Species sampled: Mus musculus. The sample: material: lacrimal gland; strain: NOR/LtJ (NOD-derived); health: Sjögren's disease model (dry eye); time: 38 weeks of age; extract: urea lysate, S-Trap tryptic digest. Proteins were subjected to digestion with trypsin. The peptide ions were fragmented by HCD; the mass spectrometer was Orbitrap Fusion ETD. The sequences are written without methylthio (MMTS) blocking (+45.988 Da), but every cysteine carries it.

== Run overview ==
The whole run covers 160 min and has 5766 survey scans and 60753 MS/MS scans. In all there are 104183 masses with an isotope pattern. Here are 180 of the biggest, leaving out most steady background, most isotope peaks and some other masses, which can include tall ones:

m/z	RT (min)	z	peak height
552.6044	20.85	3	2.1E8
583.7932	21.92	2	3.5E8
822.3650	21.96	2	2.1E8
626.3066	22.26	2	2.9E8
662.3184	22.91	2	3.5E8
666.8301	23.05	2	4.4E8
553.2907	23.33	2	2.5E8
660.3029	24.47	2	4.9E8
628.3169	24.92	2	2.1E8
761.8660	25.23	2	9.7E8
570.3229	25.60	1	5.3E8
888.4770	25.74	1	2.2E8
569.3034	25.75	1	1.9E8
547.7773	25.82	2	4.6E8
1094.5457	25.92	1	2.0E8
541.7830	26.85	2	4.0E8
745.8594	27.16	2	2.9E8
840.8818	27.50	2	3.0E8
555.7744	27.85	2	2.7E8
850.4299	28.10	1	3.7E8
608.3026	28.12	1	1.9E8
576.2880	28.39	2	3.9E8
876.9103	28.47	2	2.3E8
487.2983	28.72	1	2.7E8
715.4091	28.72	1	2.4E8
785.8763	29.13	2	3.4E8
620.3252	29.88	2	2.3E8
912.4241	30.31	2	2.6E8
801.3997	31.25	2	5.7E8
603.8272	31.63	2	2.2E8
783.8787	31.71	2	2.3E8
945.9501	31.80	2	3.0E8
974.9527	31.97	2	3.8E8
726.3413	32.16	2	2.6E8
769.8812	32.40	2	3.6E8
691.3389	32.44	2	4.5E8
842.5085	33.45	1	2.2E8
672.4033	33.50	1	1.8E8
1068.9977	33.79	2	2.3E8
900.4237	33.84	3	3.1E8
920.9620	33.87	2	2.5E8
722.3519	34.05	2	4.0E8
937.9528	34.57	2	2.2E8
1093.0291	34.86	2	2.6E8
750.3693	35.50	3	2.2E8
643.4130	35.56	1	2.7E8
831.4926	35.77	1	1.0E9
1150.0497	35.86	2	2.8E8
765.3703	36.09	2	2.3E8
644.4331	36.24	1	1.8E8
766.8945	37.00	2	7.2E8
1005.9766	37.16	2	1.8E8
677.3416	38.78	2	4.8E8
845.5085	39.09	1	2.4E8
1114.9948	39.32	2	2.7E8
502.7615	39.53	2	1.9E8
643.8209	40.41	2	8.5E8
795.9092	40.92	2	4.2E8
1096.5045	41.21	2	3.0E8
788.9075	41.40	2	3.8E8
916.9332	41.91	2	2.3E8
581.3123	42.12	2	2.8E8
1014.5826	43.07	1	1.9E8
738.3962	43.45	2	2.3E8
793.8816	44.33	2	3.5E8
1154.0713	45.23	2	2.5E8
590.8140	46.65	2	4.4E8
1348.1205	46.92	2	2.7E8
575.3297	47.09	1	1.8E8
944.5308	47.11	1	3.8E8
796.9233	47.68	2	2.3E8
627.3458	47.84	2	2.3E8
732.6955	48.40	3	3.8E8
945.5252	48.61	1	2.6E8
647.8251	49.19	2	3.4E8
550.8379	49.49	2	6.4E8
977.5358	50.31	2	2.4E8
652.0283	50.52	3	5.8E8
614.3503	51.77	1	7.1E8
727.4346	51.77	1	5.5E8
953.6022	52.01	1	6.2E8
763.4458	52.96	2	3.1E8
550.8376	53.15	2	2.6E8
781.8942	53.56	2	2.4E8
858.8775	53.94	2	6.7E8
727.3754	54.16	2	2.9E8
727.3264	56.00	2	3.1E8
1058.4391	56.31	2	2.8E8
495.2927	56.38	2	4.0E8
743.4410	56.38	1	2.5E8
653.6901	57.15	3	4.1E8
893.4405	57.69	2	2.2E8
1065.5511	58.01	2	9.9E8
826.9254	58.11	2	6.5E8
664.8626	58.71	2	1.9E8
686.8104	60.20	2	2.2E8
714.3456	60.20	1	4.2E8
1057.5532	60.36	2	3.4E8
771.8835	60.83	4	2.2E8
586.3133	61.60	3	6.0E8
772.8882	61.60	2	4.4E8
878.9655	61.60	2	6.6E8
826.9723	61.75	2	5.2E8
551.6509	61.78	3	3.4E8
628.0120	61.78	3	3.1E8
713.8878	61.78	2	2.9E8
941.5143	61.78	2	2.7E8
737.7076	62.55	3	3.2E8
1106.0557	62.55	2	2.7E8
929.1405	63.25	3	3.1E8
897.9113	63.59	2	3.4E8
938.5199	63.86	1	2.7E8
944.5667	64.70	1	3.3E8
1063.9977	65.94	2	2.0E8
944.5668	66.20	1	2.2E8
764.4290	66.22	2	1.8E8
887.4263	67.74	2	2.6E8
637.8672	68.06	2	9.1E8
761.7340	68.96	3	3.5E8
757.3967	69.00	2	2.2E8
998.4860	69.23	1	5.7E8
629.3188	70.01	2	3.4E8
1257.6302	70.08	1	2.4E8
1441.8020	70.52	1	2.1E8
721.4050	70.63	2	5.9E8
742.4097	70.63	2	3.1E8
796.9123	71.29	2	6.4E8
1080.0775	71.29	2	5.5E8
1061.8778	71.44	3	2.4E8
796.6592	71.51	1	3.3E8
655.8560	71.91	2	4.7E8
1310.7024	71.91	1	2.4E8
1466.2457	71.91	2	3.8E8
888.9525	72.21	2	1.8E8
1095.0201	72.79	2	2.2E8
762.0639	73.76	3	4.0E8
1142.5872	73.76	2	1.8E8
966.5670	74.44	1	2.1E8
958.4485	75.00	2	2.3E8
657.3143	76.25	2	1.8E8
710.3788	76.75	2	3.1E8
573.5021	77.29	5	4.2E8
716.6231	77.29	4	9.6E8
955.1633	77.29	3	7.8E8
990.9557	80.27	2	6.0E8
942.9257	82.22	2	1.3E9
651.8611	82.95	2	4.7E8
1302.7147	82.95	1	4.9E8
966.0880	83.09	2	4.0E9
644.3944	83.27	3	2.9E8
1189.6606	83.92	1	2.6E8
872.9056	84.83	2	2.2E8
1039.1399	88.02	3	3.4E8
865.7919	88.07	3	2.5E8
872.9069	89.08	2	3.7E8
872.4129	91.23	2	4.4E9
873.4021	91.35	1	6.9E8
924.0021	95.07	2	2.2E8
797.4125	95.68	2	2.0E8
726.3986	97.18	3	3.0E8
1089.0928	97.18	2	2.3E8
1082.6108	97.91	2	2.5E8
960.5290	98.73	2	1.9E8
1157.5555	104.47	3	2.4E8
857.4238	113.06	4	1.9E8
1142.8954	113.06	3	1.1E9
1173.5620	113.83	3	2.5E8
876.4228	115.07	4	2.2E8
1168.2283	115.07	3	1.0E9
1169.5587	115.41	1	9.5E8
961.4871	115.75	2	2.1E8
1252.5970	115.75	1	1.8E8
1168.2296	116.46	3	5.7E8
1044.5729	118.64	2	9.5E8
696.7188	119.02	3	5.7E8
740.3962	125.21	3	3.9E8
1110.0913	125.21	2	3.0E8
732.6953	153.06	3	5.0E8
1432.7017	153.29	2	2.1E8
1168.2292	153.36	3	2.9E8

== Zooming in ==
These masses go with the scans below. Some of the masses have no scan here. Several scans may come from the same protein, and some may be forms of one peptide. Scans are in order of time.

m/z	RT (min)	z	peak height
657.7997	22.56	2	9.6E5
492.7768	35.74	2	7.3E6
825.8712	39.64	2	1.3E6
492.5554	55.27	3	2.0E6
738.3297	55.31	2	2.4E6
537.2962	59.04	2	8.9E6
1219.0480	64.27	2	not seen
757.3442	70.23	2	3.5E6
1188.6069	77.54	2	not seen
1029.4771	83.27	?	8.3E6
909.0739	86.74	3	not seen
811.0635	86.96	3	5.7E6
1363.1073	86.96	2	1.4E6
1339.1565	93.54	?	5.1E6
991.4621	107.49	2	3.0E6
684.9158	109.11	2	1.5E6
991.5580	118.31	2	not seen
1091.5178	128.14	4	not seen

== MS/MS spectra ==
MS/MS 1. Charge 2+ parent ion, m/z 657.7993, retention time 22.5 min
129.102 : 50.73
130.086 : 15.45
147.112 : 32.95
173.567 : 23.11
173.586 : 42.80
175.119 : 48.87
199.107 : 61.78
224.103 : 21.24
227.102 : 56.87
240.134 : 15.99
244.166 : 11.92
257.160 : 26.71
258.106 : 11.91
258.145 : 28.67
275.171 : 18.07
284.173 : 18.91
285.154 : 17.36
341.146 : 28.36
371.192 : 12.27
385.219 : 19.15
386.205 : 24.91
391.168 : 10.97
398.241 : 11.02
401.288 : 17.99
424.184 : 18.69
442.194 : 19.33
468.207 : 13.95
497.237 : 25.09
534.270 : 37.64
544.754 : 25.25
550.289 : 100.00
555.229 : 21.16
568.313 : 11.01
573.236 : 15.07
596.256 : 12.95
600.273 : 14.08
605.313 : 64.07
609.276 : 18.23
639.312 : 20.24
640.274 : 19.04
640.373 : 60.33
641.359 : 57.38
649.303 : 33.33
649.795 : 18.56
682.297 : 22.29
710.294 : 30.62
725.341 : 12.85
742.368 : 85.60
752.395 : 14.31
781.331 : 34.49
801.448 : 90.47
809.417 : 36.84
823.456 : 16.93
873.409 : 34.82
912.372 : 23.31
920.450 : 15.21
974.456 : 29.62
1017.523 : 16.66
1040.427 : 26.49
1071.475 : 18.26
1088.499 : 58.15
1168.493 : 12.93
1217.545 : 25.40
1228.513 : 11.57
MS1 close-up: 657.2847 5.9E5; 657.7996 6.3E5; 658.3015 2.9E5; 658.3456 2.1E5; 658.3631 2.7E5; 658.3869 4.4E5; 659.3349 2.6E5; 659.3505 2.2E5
Peak labels: 147.112 (y(1) +K), 275.171 (y(2) +Q), 534.270 (y(4) +MQ), 605.313 (y(5) +A), 742.368 (y(6) +H), 873.409 (y(7) +M), 974.456 (y(8) +T), 1088.499 (y(9) +N), 544.754 (y(9) 2+), 1217.545 (y(10) +E), 609.276 (y(10) 2+), 227.102 (b(2) +PE), 341.146 (b(3) +N), 442.194 (b(4) +T), 573.236 (b(5) +M), 710.294 (b(6) +H), 781.331 (b(7) +A), 391.168 (b(7) 2+), 912.372 (b(8) +M), 1040.427 (b(9) +Q), 1168.493 (b(10) +Q), 129.102 (y(1)-H2O), 130.086 (y(1)-NH3), 257.160 (y(2)-H2O), 258.145 (y(2)-NH3), 385.219 (y(3)-H2O), 386.205 (y(3)-NH3), 725.341 (y(6)-NH3), 1071.475 (y(9)-NH3), 600.273 (y(10)-H2O 2+), 424.184 (b(4)-H2O), 555.229 (b(5)-H2O), 199.107 (a(2)), 682.297 (a(6))
Likeliest peptide: PENTMHAMQQK
Assignment confidence: confident
Not ruled out: -
Source protein: Alpha-actinin-1 (Actn1, Q7TPR4)

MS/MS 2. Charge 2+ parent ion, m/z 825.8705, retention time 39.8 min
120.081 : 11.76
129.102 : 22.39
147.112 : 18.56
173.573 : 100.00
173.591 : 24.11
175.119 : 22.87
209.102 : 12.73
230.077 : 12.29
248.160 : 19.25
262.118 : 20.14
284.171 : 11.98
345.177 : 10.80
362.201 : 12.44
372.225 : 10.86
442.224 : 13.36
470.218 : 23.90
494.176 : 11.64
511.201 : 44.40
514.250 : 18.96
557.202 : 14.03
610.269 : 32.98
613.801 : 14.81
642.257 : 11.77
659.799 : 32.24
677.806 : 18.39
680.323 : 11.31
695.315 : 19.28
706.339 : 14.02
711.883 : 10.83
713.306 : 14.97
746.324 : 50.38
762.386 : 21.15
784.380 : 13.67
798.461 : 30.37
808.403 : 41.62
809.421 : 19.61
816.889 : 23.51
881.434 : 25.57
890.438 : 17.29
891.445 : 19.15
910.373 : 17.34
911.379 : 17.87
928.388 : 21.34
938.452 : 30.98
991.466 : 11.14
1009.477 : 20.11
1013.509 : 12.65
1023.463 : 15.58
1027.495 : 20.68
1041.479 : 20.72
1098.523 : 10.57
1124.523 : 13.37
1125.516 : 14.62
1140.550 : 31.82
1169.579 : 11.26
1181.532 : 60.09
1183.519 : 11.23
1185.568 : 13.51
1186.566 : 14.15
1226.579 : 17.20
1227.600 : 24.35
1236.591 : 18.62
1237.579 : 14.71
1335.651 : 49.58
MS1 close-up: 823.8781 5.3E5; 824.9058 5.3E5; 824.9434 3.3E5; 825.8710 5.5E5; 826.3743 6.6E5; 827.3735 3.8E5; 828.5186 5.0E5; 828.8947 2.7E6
Peak labels: 147.112 (y(1) +K), 248.160 (y(2) +T), 362.201 (y(3) +N), 511.201 (y(4) +C), 610.269 (y(5) +V), 938.452 (y(8) +NTI), 1009.477 (y(9) +A), 1124.523 (y(10) +D), 1181.532 (y(11) +G), 659.799 (y(12) 2+ +H), 695.315 (y(13) 2+ +A), 262.118 (b(2) +FN), 470.218 (b(4) +AH), 642.257 (b(6) +GD), 713.306 (b(7) +A), 928.388 (b(9) +NT), 1041.479 (b(10) +I), 1140.550 (b(11) +V), 129.102 (y(1)-H2O), 345.177 (y(3)-NH3), 494.176 (y(4)-NH3), 706.339 (y(6)-NH3), 991.466 (y(9)-H2O), 910.373 (b(9)-H2O), 911.379 (b(9)-NH3), 1023.463 (b(10)-H2O), 209.102 (internal AH), 120.081 (immonium F)
Likeliest peptide: FNAHGDANTIVCNTK
Assignment confidence: confident
Not ruled out: -
Source protein: Galectin-1 (Lgals1, P16045)

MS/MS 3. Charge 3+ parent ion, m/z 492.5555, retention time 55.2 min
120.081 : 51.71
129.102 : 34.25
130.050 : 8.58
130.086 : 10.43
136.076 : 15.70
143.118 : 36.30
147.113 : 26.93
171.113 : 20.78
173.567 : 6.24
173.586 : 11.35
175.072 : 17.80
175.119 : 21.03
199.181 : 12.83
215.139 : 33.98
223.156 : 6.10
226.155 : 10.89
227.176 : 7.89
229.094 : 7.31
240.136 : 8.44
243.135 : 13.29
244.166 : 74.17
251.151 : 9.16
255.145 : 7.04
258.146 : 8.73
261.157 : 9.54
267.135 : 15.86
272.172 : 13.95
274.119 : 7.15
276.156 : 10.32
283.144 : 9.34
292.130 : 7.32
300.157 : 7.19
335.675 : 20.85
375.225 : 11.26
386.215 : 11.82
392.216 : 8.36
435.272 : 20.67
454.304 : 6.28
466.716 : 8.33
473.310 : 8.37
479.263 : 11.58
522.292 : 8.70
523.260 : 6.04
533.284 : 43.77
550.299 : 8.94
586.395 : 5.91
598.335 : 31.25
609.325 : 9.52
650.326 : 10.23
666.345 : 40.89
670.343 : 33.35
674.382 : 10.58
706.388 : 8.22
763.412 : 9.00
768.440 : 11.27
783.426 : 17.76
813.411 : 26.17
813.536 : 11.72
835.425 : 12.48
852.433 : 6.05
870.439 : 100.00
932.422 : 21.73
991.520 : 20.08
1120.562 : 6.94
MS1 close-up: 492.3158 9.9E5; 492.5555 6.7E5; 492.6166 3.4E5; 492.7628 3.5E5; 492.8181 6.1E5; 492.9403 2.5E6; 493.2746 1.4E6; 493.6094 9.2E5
Peak labels: 175.119 (y(1) +R), 272.172 (y(2) +P), 386.215 (y(3) +N), 533.284 (y(4) +F), 670.343 (y(5) +H), 335.675 (y(5) 2+), 783.426 (y(6) +L), 392.216 (y(6) 2+), 932.422 (y(7) +C), 466.716 (y(7) 2+), 523.260 (y(8) 2+ +L), 255.145 (y(2)-NH3), 175.072 (a(2)), 120.081 (immonium F)
Likeliest peptide: DSNNLCLHFNPR
Assignment confidence: confident
Not ruled out: -
Source protein: Galectin-1 (Lgals1, P16045)
Likely co-fragmented peptide: IGFGSFVEK [z=2] - 147.113 (y(1)), 171.113 (b(2)), 276.156 (y(2)), 375.225 (y(3)), 522.292 (y(4)), 609.325 (y(5)), 666.345 (y(6)), 813.411 (y(7)), 870.439 (y(8))

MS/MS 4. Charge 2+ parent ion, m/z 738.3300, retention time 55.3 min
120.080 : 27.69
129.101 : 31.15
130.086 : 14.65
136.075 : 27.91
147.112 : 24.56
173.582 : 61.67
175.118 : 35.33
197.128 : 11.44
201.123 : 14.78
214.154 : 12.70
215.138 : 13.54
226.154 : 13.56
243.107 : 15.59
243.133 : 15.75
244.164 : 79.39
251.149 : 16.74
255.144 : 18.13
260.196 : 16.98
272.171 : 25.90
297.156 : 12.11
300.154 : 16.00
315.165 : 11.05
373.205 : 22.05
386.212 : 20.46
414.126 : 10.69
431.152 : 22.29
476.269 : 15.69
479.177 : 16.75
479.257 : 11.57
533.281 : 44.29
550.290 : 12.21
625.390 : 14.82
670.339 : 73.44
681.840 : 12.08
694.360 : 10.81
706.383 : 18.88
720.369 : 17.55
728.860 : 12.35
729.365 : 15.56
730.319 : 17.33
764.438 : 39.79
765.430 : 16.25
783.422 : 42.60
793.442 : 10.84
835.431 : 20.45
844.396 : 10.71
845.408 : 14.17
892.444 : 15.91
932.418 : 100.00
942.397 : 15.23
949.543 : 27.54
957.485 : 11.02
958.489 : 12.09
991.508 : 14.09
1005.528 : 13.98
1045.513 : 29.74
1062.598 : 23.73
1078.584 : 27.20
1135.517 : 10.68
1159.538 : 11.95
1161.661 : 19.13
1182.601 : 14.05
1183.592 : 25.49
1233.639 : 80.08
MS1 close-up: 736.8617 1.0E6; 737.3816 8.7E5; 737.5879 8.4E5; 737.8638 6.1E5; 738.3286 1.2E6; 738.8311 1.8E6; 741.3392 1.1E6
The same neutral mass as scan 3, at another charge and at about the same time. Shared peaks include scan 3's y(1), y(2), y(3), y(4), y(5), y(6) and y(7).
Peak labels: 175.118 (y(1) +R), 272.171 (y(2) +P), 386.212 (y(3) +N), 533.281 (y(4) +F), 670.339 (y(5) +H), 783.422 (y(6) +L), 932.418 (y(7) +C), 1159.538 (y(9) +NL), 431.152 (b(4)), 255.144 (y(2)-NH3), 414.126 (b(4)-NH3), 120.080 (immonium F)
Likeliest peptide: DSNNLCLHFNPR
Assignment confidence: confident
Not ruled out: -
Source protein: Galectin-1 (Lgals1, P16045)
Likely co-fragmented peptide: LEGVEGVAHIIDPK [z=2] - 147.112 (y(1)), 243.133 (b(2)), 244.164 (y(2)), 300.154 (b(3)), 892.444 (b(9)), 949.543 (y(9)), 1005.528 (b(10)), 1078.584 (y(10)), 1233.639 (b(12))

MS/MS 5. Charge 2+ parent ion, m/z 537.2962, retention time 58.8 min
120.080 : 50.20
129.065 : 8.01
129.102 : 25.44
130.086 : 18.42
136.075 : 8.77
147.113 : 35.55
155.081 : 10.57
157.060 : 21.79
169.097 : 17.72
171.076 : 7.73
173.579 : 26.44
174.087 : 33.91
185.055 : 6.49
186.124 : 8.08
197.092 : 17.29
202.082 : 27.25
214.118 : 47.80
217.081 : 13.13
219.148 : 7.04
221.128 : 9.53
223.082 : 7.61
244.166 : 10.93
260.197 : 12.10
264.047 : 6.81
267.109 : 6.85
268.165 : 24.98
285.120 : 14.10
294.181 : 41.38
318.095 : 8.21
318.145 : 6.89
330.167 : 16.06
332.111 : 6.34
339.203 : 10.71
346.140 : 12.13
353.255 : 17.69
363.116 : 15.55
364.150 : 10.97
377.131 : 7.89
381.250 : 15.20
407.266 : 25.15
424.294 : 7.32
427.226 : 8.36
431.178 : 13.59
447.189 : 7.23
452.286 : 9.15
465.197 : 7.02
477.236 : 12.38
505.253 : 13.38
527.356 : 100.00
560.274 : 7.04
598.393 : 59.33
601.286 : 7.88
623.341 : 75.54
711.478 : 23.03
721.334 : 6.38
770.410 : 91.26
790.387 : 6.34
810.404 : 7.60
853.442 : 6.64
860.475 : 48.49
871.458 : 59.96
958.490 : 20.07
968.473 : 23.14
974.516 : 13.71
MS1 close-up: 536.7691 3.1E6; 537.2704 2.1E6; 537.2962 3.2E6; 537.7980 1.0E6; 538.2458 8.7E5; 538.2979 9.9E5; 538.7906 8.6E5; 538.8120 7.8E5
Peak labels: 147.113 (y(1) +K), 260.197 (y(2) +I), 527.356 (y(5) +PGL), 598.393 (y(6) +A), 711.478 (y(7) +L), 860.475 (y(8) +C), 974.516 (y(9) +N), 214.118 (b(2) +VN), 363.116 (b(3) +C), 129.102 (y(1)-H2O), 130.086 (y(1)-NH3), 197.092 (b(2)-NH3), 186.124 (a(2)), 268.165 (internal PGL), 339.203 (internal LAPG), 377.131 (internal NCL), 381.250 (internal PGLI), 431.178 (internal CLAP)
Likeliest peptide: VNCLAPGLIK
Assignment confidence: confident
Not ruled out: -
Source protein: Dehydrogenase/reductase SDR family member 4 (Dhrs4, Q99LB2)
Likely co-fragmented peptide: NSTFSELFK [z=2] - 202.082 (b(2)), 294.181 (y(2)), 407.266 (y(3)), 623.341 (y(5)), 770.410 (y(6)), 871.458 (y(7)), 958.490 (y(8))

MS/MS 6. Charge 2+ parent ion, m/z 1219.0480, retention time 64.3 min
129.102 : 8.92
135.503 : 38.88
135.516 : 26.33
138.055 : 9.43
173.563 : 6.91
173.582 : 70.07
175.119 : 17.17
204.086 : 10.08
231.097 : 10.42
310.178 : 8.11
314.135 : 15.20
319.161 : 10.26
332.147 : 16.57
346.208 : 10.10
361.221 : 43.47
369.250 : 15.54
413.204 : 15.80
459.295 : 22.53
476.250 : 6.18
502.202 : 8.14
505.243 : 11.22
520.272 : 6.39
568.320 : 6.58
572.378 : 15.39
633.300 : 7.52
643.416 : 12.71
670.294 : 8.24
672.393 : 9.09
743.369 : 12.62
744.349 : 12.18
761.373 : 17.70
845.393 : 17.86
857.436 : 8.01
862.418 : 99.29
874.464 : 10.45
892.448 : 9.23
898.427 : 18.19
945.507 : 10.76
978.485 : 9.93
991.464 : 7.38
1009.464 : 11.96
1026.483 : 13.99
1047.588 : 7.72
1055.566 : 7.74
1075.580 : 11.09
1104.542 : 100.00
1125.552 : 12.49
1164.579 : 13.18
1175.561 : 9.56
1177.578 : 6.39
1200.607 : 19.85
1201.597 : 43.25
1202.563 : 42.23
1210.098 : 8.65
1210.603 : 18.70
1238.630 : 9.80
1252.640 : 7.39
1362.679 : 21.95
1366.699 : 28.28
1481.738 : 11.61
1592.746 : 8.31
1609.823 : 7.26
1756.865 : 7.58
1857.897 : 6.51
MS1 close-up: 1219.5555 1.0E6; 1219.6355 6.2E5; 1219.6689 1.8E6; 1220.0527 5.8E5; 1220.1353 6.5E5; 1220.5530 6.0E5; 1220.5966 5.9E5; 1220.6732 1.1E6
Peak labels: 319.161 (y(3) +DGK), 505.243 (y(4) +W), 633.300 (y(5) +Q), 761.373 (y(6) +Q), 898.427 (y(7) +H), 1026.483 (y(8) +Q), 1125.552 (y(9) +V), 1238.630 (y(10) +L), 1366.699 (y(12) +GA), 1481.738 (y(13) +D), 1756.865 (y(15) +FQ), 1857.897 (y(16) +T), 231.097 (b(2) +TE), 332.147 (b(3) +T), 129.102 (y(1)-H2O), 744.349 (y(6)-NH3), 1009.464 (y(8)-NH3), 1592.746 (y(14)-NH3), 314.135 (b(3)-H2O), 413.204 (b(4)-H2O)
Likeliest peptide: TETVCTFQDGALVQHQQWDGK
Assignment confidence: confident
Not ruled out: -
Source protein: Fatty acid-binding protein 5 (Fabp5, Q05816)

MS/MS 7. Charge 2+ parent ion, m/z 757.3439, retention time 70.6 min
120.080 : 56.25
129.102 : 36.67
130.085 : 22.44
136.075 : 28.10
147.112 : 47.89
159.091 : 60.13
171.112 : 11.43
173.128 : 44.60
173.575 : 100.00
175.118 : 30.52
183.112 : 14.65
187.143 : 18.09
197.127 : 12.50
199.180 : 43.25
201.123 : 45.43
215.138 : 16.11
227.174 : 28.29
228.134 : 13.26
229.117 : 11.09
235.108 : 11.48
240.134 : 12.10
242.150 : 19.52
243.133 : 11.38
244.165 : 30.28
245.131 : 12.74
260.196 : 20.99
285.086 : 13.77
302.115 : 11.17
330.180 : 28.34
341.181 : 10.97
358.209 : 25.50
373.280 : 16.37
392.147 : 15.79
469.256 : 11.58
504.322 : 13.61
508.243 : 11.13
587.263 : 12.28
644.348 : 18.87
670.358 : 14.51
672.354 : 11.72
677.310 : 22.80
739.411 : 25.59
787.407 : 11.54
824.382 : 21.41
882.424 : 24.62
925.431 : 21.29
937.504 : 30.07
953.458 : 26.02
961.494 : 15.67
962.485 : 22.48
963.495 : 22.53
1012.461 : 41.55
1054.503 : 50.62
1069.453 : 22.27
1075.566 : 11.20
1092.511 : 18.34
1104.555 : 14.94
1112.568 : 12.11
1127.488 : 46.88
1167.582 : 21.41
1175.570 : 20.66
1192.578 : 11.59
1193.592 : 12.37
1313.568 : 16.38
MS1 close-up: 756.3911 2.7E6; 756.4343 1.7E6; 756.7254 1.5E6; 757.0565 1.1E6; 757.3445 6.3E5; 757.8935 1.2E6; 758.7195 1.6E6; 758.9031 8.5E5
Peak labels: 147.112 (y(1) +K), 244.165 (y(2) +P), 358.209 (y(3) +N), 677.310 (y(6) +CAV), 824.382 (y(7) +F), 925.431 (y(8) +T), 1012.461 (y(9) +S), 1127.488 (y(10) +D), 1313.568 (y(11) +W), 201.123 (b(2) +VT), 129.102 (y(1)-H2O), 130.085 (y(1)-NH3), 341.181 (y(3)-NH3), 183.112 (b(2)-H2O), 173.128 (a(2)), 120.080 (immonium F), 159.091 (immonium W)
Likeliest peptide: VTWDSTFCAVNPK
Assignment confidence: confident
Not ruled out: -
Source protein: Coronin-1B (Coro1b, Q9WUM3)

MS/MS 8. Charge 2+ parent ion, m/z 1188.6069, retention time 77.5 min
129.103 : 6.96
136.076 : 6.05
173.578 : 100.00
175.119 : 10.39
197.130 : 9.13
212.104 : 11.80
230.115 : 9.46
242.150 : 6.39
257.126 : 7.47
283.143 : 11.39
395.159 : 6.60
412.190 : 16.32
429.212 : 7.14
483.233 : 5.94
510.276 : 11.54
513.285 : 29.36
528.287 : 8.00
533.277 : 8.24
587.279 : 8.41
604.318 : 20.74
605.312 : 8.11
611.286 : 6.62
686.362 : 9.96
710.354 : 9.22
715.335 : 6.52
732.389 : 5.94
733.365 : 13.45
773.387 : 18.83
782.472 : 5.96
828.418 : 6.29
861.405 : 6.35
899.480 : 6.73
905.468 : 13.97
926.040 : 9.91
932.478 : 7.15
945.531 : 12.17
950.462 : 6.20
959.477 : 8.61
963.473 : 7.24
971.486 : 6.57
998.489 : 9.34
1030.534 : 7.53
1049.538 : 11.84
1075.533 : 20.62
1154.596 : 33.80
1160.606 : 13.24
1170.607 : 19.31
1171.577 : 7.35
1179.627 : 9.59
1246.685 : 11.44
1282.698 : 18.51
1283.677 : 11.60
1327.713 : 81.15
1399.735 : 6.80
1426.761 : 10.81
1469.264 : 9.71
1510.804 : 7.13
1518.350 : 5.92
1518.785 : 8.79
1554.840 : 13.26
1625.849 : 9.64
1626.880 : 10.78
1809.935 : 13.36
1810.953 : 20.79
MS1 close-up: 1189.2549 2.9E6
Peak labels: 686.362 (y(5)), 773.387 (y(6) +S), 959.477 (y(8) +SV), 1030.534 (y(9) +A), 1327.713 (y(12) +PSL), 1426.761 (y(13) +V), 1554.840 (y(15) +GA), 1625.849 (y(16) +A), 950.462 (b(10)), 1049.538 (b(11) +V), 129.103 (y(1)-H2O), 533.277 (b(5)-H2O), 604.318 (b(6)-H2O), 733.365 (b(7)-H2O), 861.405 (b(9)-H2O), 1399.735 (b(15)-H2O), 1179.627 (p-H2O 2+), 283.143 (internal PNA), 412.190 (internal YFT), 136.076 (immonium Y)
Likeliest peptide: EPLPNAEAGAVPSLASVSYFTQK
Assignment confidence: fairly confident
Not ruled out: -
Source protein: WD repeat- and FYVE domain-containing protein 4 (Wdfy4, E9Q2M9)

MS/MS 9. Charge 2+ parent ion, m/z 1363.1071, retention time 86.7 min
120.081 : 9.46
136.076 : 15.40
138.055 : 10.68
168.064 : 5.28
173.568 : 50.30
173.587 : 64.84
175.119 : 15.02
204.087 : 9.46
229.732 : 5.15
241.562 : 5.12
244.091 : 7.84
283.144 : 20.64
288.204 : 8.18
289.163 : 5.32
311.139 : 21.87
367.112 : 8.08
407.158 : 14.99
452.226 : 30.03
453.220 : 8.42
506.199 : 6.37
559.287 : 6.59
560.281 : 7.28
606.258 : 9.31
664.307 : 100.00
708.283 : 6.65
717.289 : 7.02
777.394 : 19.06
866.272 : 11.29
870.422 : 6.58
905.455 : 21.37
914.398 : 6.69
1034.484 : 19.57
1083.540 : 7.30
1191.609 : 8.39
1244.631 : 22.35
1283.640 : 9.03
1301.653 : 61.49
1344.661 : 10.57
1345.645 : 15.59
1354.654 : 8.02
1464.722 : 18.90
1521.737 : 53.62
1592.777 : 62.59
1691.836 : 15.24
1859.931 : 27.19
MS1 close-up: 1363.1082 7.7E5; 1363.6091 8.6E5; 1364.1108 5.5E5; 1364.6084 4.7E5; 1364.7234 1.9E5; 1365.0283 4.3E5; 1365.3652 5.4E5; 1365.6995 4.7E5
Peak labels: 175.119 (y(1) +R), 289.163 (y(2) +N), 452.226 (y(3) +Y), 664.307 (y(5) +PD), 777.394 (y(6) +L), 905.455 (y(7) +Q), 1034.484 (y(8) +E), 1244.631 (y(10) +PI), 1301.653 (y(11) +G), 1464.722 (y(12) +Y), 1521.737 (y(13) +G), 1592.777 (y(14) +A), 1691.836 (y(15) +V), 1859.931 (y(17) +PA), 311.139 (b(2) +YF), 717.289 (b(5) +YDQ), 1283.640 (y(11)-H2O), 283.144 (a(2)), 244.091 (internal DQ), 407.158 (internal YDQ), 559.287 (internal PAVAGY), 120.081 (immonium F), 136.076 (immonium Y)
Likeliest peptide: YFYDQCPAVAGYGPIEQLPDYNR
Assignment confidence: confident
Not ruled out: -
Source protein: Cytochrome b-c1 complex subunit 1, mitochondrial (Uqcrc1, Q9CZ13)

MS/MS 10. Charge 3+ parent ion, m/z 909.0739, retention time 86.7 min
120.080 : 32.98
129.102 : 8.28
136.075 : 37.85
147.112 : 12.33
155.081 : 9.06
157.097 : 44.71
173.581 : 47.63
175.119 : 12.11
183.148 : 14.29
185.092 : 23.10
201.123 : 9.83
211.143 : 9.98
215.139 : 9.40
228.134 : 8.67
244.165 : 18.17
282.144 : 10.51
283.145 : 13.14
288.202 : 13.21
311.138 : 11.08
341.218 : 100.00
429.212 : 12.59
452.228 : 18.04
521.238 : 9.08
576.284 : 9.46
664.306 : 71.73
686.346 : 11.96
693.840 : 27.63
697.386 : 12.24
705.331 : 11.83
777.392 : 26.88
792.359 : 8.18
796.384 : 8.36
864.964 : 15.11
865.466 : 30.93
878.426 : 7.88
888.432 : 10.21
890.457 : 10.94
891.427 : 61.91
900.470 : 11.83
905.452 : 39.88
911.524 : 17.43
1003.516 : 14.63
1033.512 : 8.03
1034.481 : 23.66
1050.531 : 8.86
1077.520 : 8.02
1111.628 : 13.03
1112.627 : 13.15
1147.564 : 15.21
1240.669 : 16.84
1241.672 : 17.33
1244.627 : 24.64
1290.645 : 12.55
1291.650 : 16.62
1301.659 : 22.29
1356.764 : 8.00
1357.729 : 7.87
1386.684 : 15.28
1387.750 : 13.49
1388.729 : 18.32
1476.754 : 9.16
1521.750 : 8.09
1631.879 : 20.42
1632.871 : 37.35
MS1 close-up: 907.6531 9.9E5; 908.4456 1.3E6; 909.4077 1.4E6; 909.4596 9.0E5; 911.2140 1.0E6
Same neutral mass as scan 9, at another charge and at about the same time. Shared peaks include scan 9's y(3), y(5), y(6), y(7), y(8), y(10), y(11) and y(13).
Peak labels: 175.119 (y(1) +R), 452.228 (y(3) +YN), 664.306 (y(5) +PD), 777.392 (y(6) +L), 905.452 (y(7) +Q), 1034.481 (y(8) +E), 1147.564 (y(9) +I), 1244.627 (y(10) +P), 1301.659 (y(11) +G), 1521.750 (y(13) +GY), 311.138 (b(2) +YF), 888.432 (y(7)-NH3), 283.145 (a(2)), 228.134 (internal VAG), 120.080 (immonium F), 136.075 (immonium Y)
Likeliest peptide: YFYDQCPAVAGYGPIEQLPDYNR
Assignment confidence: confident
Not ruled out: -
Source protein: Cytochrome b-c1 complex subunit 1, mitochondrial (Uqcrc1, Q9CZ13)
Likely co-fragmented peptide: SPPFFESLTLDLQPPK [z=2] - 147.112 (y(1)), 185.092 (b(2)), 244.165 (y(2)), 282.144 (b(3)), 341.218 (y(3)), 429.212 (b(4)), 576.284 (b(5)), 697.386 (y(6)), 792.359 (b(7)), 911.524 (y(8)), 1387.750 (y(12)), 1631.879 (y(14))

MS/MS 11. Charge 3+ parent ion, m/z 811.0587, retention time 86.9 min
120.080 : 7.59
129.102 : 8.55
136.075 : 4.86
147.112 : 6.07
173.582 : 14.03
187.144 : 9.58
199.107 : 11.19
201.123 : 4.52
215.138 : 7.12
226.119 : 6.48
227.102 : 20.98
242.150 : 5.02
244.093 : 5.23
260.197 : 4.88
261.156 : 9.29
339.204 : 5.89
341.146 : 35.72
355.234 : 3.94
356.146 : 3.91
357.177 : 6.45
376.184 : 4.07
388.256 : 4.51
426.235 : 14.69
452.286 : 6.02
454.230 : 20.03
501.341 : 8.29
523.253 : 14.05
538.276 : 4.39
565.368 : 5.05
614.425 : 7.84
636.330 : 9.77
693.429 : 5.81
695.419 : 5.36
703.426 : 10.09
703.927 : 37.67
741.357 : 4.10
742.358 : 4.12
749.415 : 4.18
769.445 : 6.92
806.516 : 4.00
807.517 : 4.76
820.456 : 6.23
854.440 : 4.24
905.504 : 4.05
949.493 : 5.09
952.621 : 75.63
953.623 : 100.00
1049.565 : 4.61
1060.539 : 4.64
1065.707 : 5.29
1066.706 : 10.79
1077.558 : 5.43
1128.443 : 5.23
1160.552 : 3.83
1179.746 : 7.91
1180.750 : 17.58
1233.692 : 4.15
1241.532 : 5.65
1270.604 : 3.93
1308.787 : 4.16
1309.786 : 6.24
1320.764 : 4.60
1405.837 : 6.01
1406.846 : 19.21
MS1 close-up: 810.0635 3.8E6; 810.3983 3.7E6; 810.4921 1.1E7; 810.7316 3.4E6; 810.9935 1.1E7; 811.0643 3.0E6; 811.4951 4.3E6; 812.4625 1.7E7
Peak labels: 147.112 (y(1) +K), 261.156 (y(2) +N), 376.184 (y(3) +D), 523.253 (y(4) +F), 636.330 (y(5) +I), 749.415 (y(6) +L), 820.456 (y(7) +A), 949.493 (y(8) +E), 1077.558 (y(9) +Q), 357.177 (b(3) +IDQ), 1128.443 (b(9)), 1241.532 (b(10) +L), 129.102 (y(1)-H2O), 1060.539 (y(9)-NH3), 201.123 (a(2)), 120.080 (immonium F)
Likeliest peptide: IDQLECDHQLIQEALIFDNK
Assignment confidence: fairly confident
Not ruled out: -
Source protein: Alpha-actinin-1 (Actn1, Q7TPR4)
Likely co-fragmented peptide: ITPENLPQILLQLK [z=2] - 215.138 (b(2)), 260.197 (y(2)), 388.256 (y(3)), 501.341 (y(4)), 614.425 (y(5)), 952.621 (y(8)), 1065.707 (y(9)), 1179.746 (y(10)), 1308.787 (y(11)), 1405.837 (y(12))

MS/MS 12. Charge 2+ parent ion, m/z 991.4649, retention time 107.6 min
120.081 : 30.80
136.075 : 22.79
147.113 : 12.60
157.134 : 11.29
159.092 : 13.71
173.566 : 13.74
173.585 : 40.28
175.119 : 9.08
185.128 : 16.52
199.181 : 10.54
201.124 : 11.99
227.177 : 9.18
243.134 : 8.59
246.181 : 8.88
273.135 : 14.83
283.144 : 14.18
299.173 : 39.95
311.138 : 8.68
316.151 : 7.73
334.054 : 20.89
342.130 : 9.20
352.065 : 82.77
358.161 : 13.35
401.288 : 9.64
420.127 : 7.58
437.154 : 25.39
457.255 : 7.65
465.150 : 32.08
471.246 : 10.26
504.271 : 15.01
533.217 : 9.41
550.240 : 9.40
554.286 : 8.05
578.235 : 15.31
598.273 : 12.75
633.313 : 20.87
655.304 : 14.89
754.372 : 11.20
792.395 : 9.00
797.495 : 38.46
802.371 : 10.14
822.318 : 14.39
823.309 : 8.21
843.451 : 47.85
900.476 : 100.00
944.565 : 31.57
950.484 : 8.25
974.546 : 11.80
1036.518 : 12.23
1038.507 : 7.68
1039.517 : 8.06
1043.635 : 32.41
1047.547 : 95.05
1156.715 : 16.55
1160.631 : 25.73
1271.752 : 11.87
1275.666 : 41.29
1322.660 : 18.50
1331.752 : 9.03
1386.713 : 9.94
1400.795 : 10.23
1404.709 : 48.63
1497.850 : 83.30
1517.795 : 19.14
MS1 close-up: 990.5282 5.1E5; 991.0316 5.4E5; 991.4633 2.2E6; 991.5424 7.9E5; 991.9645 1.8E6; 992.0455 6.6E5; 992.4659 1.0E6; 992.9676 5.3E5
Peak labels: 147.113 (y(1) +K), 246.181 (y(2) +V), 504.271 (y(4) +EE), 633.313 (y(5) +E), 843.451 (y(7) +PL), 900.476 (y(8) +G), 1047.547 (y(9) +F), 1160.631 (y(10) +I), 1275.666 (y(11) +D), 1404.709 (y(12) +E), 1517.795 (y(13) +L), 352.065 (b(3) +CSD), 465.150 (b(4) +L), 578.235 (b(5) +L), 822.318 (b(7) +ED), 334.054 (b(3)-H2O), 437.154 (a(4)), 550.240 (a(5)), 199.181 (internal LL-CO), 227.177 (internal LL), 243.134 (internal LE), 316.151 (internal SDL), 358.161 (internal LED), 471.246 (internal DLLE), 598.273 (internal PLEEE), 120.081 (immonium F)
Likeliest peptide: CSDLLEDIFGPLEEEVK
Assignment confidence: confident
Not ruled out: -
Source protein: Guanylate-binding protein 2 (Gbp2, Q9Z0E6)

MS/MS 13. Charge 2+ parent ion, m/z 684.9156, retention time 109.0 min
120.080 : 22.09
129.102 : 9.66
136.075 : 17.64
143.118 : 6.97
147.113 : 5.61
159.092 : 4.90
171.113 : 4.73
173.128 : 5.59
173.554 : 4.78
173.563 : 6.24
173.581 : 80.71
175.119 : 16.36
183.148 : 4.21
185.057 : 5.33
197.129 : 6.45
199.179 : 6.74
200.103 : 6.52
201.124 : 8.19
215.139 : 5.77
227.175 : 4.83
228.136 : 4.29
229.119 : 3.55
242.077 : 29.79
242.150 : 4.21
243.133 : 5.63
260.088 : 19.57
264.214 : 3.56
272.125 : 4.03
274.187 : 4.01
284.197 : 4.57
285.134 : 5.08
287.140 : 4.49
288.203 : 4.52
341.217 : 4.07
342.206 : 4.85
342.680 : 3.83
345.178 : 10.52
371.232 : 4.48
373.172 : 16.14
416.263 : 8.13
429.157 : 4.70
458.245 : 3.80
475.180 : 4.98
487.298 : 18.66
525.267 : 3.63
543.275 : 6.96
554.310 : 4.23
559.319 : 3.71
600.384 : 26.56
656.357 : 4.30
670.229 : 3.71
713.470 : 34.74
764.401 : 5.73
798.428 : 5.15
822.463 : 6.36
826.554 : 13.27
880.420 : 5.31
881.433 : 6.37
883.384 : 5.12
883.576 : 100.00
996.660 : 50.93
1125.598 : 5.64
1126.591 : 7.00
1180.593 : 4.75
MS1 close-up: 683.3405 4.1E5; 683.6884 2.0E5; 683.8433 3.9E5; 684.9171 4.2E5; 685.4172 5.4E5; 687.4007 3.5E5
Peak labels: 175.119 (y(1) +R), 288.203 (y(2) +L), 416.263 (y(3) +Q), 487.298 (y(4) +A), 600.384 (y(5) +L), 713.470 (y(6) +L), 826.554 (y(7) +L), 883.576 (y(8) +G), 996.660 (y(9) +L), 260.088 (b(3) +DSG), 373.172 (b(4) +L), 543.275 (b(6) +LG), 656.357 (b(7) +L), 185.057 (b(2)-H2O), 242.077 (b(3)-H2O), 525.267 (b(6)-H2O), 345.178 (a(4)), 143.118 (internal GL-CO), 171.113 (internal GL), 199.179 (internal LL-CO), 200.103 (internal AQ), 227.175 (internal LL), 242.150 (internal QL), 284.197 (internal GLL), 341.217 (internal GLLG), 371.232 (internal SGLL)
Likeliest peptide: DSGLLGLLLAQLR
Assignment confidence: confident
Not ruled out: -
Source protein: WD repeat- and FYVE domain-containing protein 4 (Wdfy4, E9Q2M9)

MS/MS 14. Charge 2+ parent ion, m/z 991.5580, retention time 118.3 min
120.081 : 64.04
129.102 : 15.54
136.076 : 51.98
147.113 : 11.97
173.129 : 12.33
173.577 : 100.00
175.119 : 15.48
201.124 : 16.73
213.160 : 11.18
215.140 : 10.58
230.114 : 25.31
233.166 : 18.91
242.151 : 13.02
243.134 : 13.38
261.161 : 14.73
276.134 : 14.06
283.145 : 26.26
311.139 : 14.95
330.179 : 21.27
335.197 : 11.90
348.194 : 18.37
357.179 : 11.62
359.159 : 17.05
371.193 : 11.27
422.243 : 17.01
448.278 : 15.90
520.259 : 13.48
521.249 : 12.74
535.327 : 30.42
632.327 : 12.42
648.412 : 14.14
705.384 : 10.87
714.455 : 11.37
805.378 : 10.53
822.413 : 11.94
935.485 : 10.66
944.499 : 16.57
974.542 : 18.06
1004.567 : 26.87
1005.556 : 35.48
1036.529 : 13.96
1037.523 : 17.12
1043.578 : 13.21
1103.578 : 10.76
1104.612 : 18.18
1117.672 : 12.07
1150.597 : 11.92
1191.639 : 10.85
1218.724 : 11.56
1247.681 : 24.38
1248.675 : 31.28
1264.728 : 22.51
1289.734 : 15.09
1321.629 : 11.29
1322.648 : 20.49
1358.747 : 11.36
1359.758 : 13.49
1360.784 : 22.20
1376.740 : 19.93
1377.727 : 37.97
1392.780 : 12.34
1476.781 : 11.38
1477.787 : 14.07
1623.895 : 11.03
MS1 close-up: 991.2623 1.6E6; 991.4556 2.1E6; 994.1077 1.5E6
Peak labels: 147.113 (y(1) +K), 422.243 (y(3) +FQ), 535.327 (y(4) +L), 648.412 (y(5) +I), 1004.567 (y(8) +NEL), 1117.672 (y(9) +L), 1264.728 (y(10) +F), 1392.780 (y(11) +Q), 261.161 (b(2) +LF), 348.194 (b(3) +S), 129.102 (y(1)-H2O), 330.179 (b(3)-H2O), 233.166 (a(2)), 357.179 (internal LNE), 371.193 (internal LEQ), 120.081 (immonium F)
Likeliest peptide: LFSLEQFLNELILFQK
Assignment confidence: confident
Not ruled out: -
Source protein: Interferon regulatory factor 5 (Irf5, P56477)

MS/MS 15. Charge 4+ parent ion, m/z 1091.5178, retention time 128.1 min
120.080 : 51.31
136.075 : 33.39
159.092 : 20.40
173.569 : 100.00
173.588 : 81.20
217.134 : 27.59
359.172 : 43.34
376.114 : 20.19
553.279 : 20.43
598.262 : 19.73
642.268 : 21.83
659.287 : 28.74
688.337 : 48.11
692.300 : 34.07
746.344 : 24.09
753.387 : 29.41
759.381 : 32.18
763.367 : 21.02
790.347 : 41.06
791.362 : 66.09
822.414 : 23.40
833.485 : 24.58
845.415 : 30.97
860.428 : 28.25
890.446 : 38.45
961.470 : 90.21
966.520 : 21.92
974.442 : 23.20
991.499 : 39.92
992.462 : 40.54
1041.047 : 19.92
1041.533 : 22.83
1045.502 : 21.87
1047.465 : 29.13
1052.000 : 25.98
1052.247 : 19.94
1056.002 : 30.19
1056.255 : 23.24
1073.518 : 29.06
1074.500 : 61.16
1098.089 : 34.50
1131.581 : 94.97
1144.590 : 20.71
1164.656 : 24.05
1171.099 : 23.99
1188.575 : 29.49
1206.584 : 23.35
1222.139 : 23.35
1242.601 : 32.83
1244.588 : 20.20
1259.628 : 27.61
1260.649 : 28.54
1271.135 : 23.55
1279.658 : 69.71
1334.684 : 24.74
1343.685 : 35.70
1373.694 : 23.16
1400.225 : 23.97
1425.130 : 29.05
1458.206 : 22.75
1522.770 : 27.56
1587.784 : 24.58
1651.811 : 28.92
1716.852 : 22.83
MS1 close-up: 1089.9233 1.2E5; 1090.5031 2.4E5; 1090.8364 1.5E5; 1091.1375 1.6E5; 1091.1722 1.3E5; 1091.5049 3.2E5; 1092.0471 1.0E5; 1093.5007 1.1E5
Peak labels: 688.337 (y(5)), 759.381 (y(6) +A), 860.428 (y(7) +T), 961.470 (y(8) +T), 1131.581 (y(10) +GL), 1260.649 (y(11) +Q[Deamidated]), 1373.694 (y(12) +I), 1041.533 (y(18) 2+), 1098.089 (y(19) 2+ +I), 1222.139 (y(21) 2+ +TF), 1279.658 (y(22) 2+ +D), 1343.685 (y(23) 2+ +Q), 1400.225 (y(24) 2+ +L), 1587.784 (y(27) 2+ +MED), 1651.811 (y(29) 2+ +GA), 1056.002 (y(36) 4+), 1242.601 (y(11)-H2O), 1271.135 (y(22)-NH3 2+), 1334.684 (y(23)-H2O 2+), 598.262 (b(6)-NH3), 359.172 (internal PFN), 120.080 (immonium F), 159.092 (immonium W), 1056.255 (y(36) 4+ isotope)
Likeliest peptide: AAPFNNWMEGAMEDLQDTFIVHTIEEIQ[Deamidated]GLTTAHEQFK
Assignment confidence: leaning
Not ruled out: -
Source protein: Alpha-actinin-1 (Actn1, Q7TPR4), if the peptide is right

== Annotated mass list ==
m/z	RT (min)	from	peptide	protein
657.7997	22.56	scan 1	PENTMHAMQQK	Actn1
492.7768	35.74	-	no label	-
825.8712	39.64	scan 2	FNAHGDANTIVCNTK	Lgals1
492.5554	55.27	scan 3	DSNNLCLHFNPR	Lgals1
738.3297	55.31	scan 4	DSNNLCLHFNPR	Lgals1
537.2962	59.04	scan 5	VNCLAPGLIK	Dhrs4
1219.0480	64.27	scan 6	TETVCTFQDGALVQHQQWDGK	Fabp5
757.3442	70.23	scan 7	VTWDSTFCAVNPK	Coro1b
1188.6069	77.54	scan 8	EPLPNAEAGAVPSLASVSYFTQK	Wdfy4
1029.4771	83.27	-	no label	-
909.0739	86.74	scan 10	YFYDQCPAVAGYGPIEQLPDYNR	Uqcrc1
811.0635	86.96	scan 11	IDQLECDHQLIQEALIFDNK	Actn1
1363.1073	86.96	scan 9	YFYDQCPAVAGYGPIEQLPDYNR	Uqcrc1
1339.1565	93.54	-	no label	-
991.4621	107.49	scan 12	CSDLLEDIFGPLEEEVK	Gbp2
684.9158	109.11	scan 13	DSGLLGLLLAQLR	Wdfy4
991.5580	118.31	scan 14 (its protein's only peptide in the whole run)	LFSLEQFLNELILFQK	Irf5 (rests on one peptide)
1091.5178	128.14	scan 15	AAPFNNWMEGAMEDLQDTFIVHTIEEIQ[Deamidated]GLTTAHEQFK (uncertain)	Actn1, if the peptide is right

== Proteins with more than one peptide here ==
- Scans 1 and 11: 2 peptides of Alpha-actinin-1 (Actn1, Q7TPR4). These scans cover residues 302-312 and 685-704 of its 892 residues. Scan 15 may belong here too.
- Scans 2, 3 and 4: 2 peptides of Galectin-1 (Lgals1, P16045). These scans cover residues 38-64 of its 135 residues.
- Scans 8 and 13: 2 peptides of WD repeat- and FYVE domain-containing protein 4 (Wdfy4, E9Q2M9). These scans cover residues 506-518 and 1938-1960 of its 3183 residues.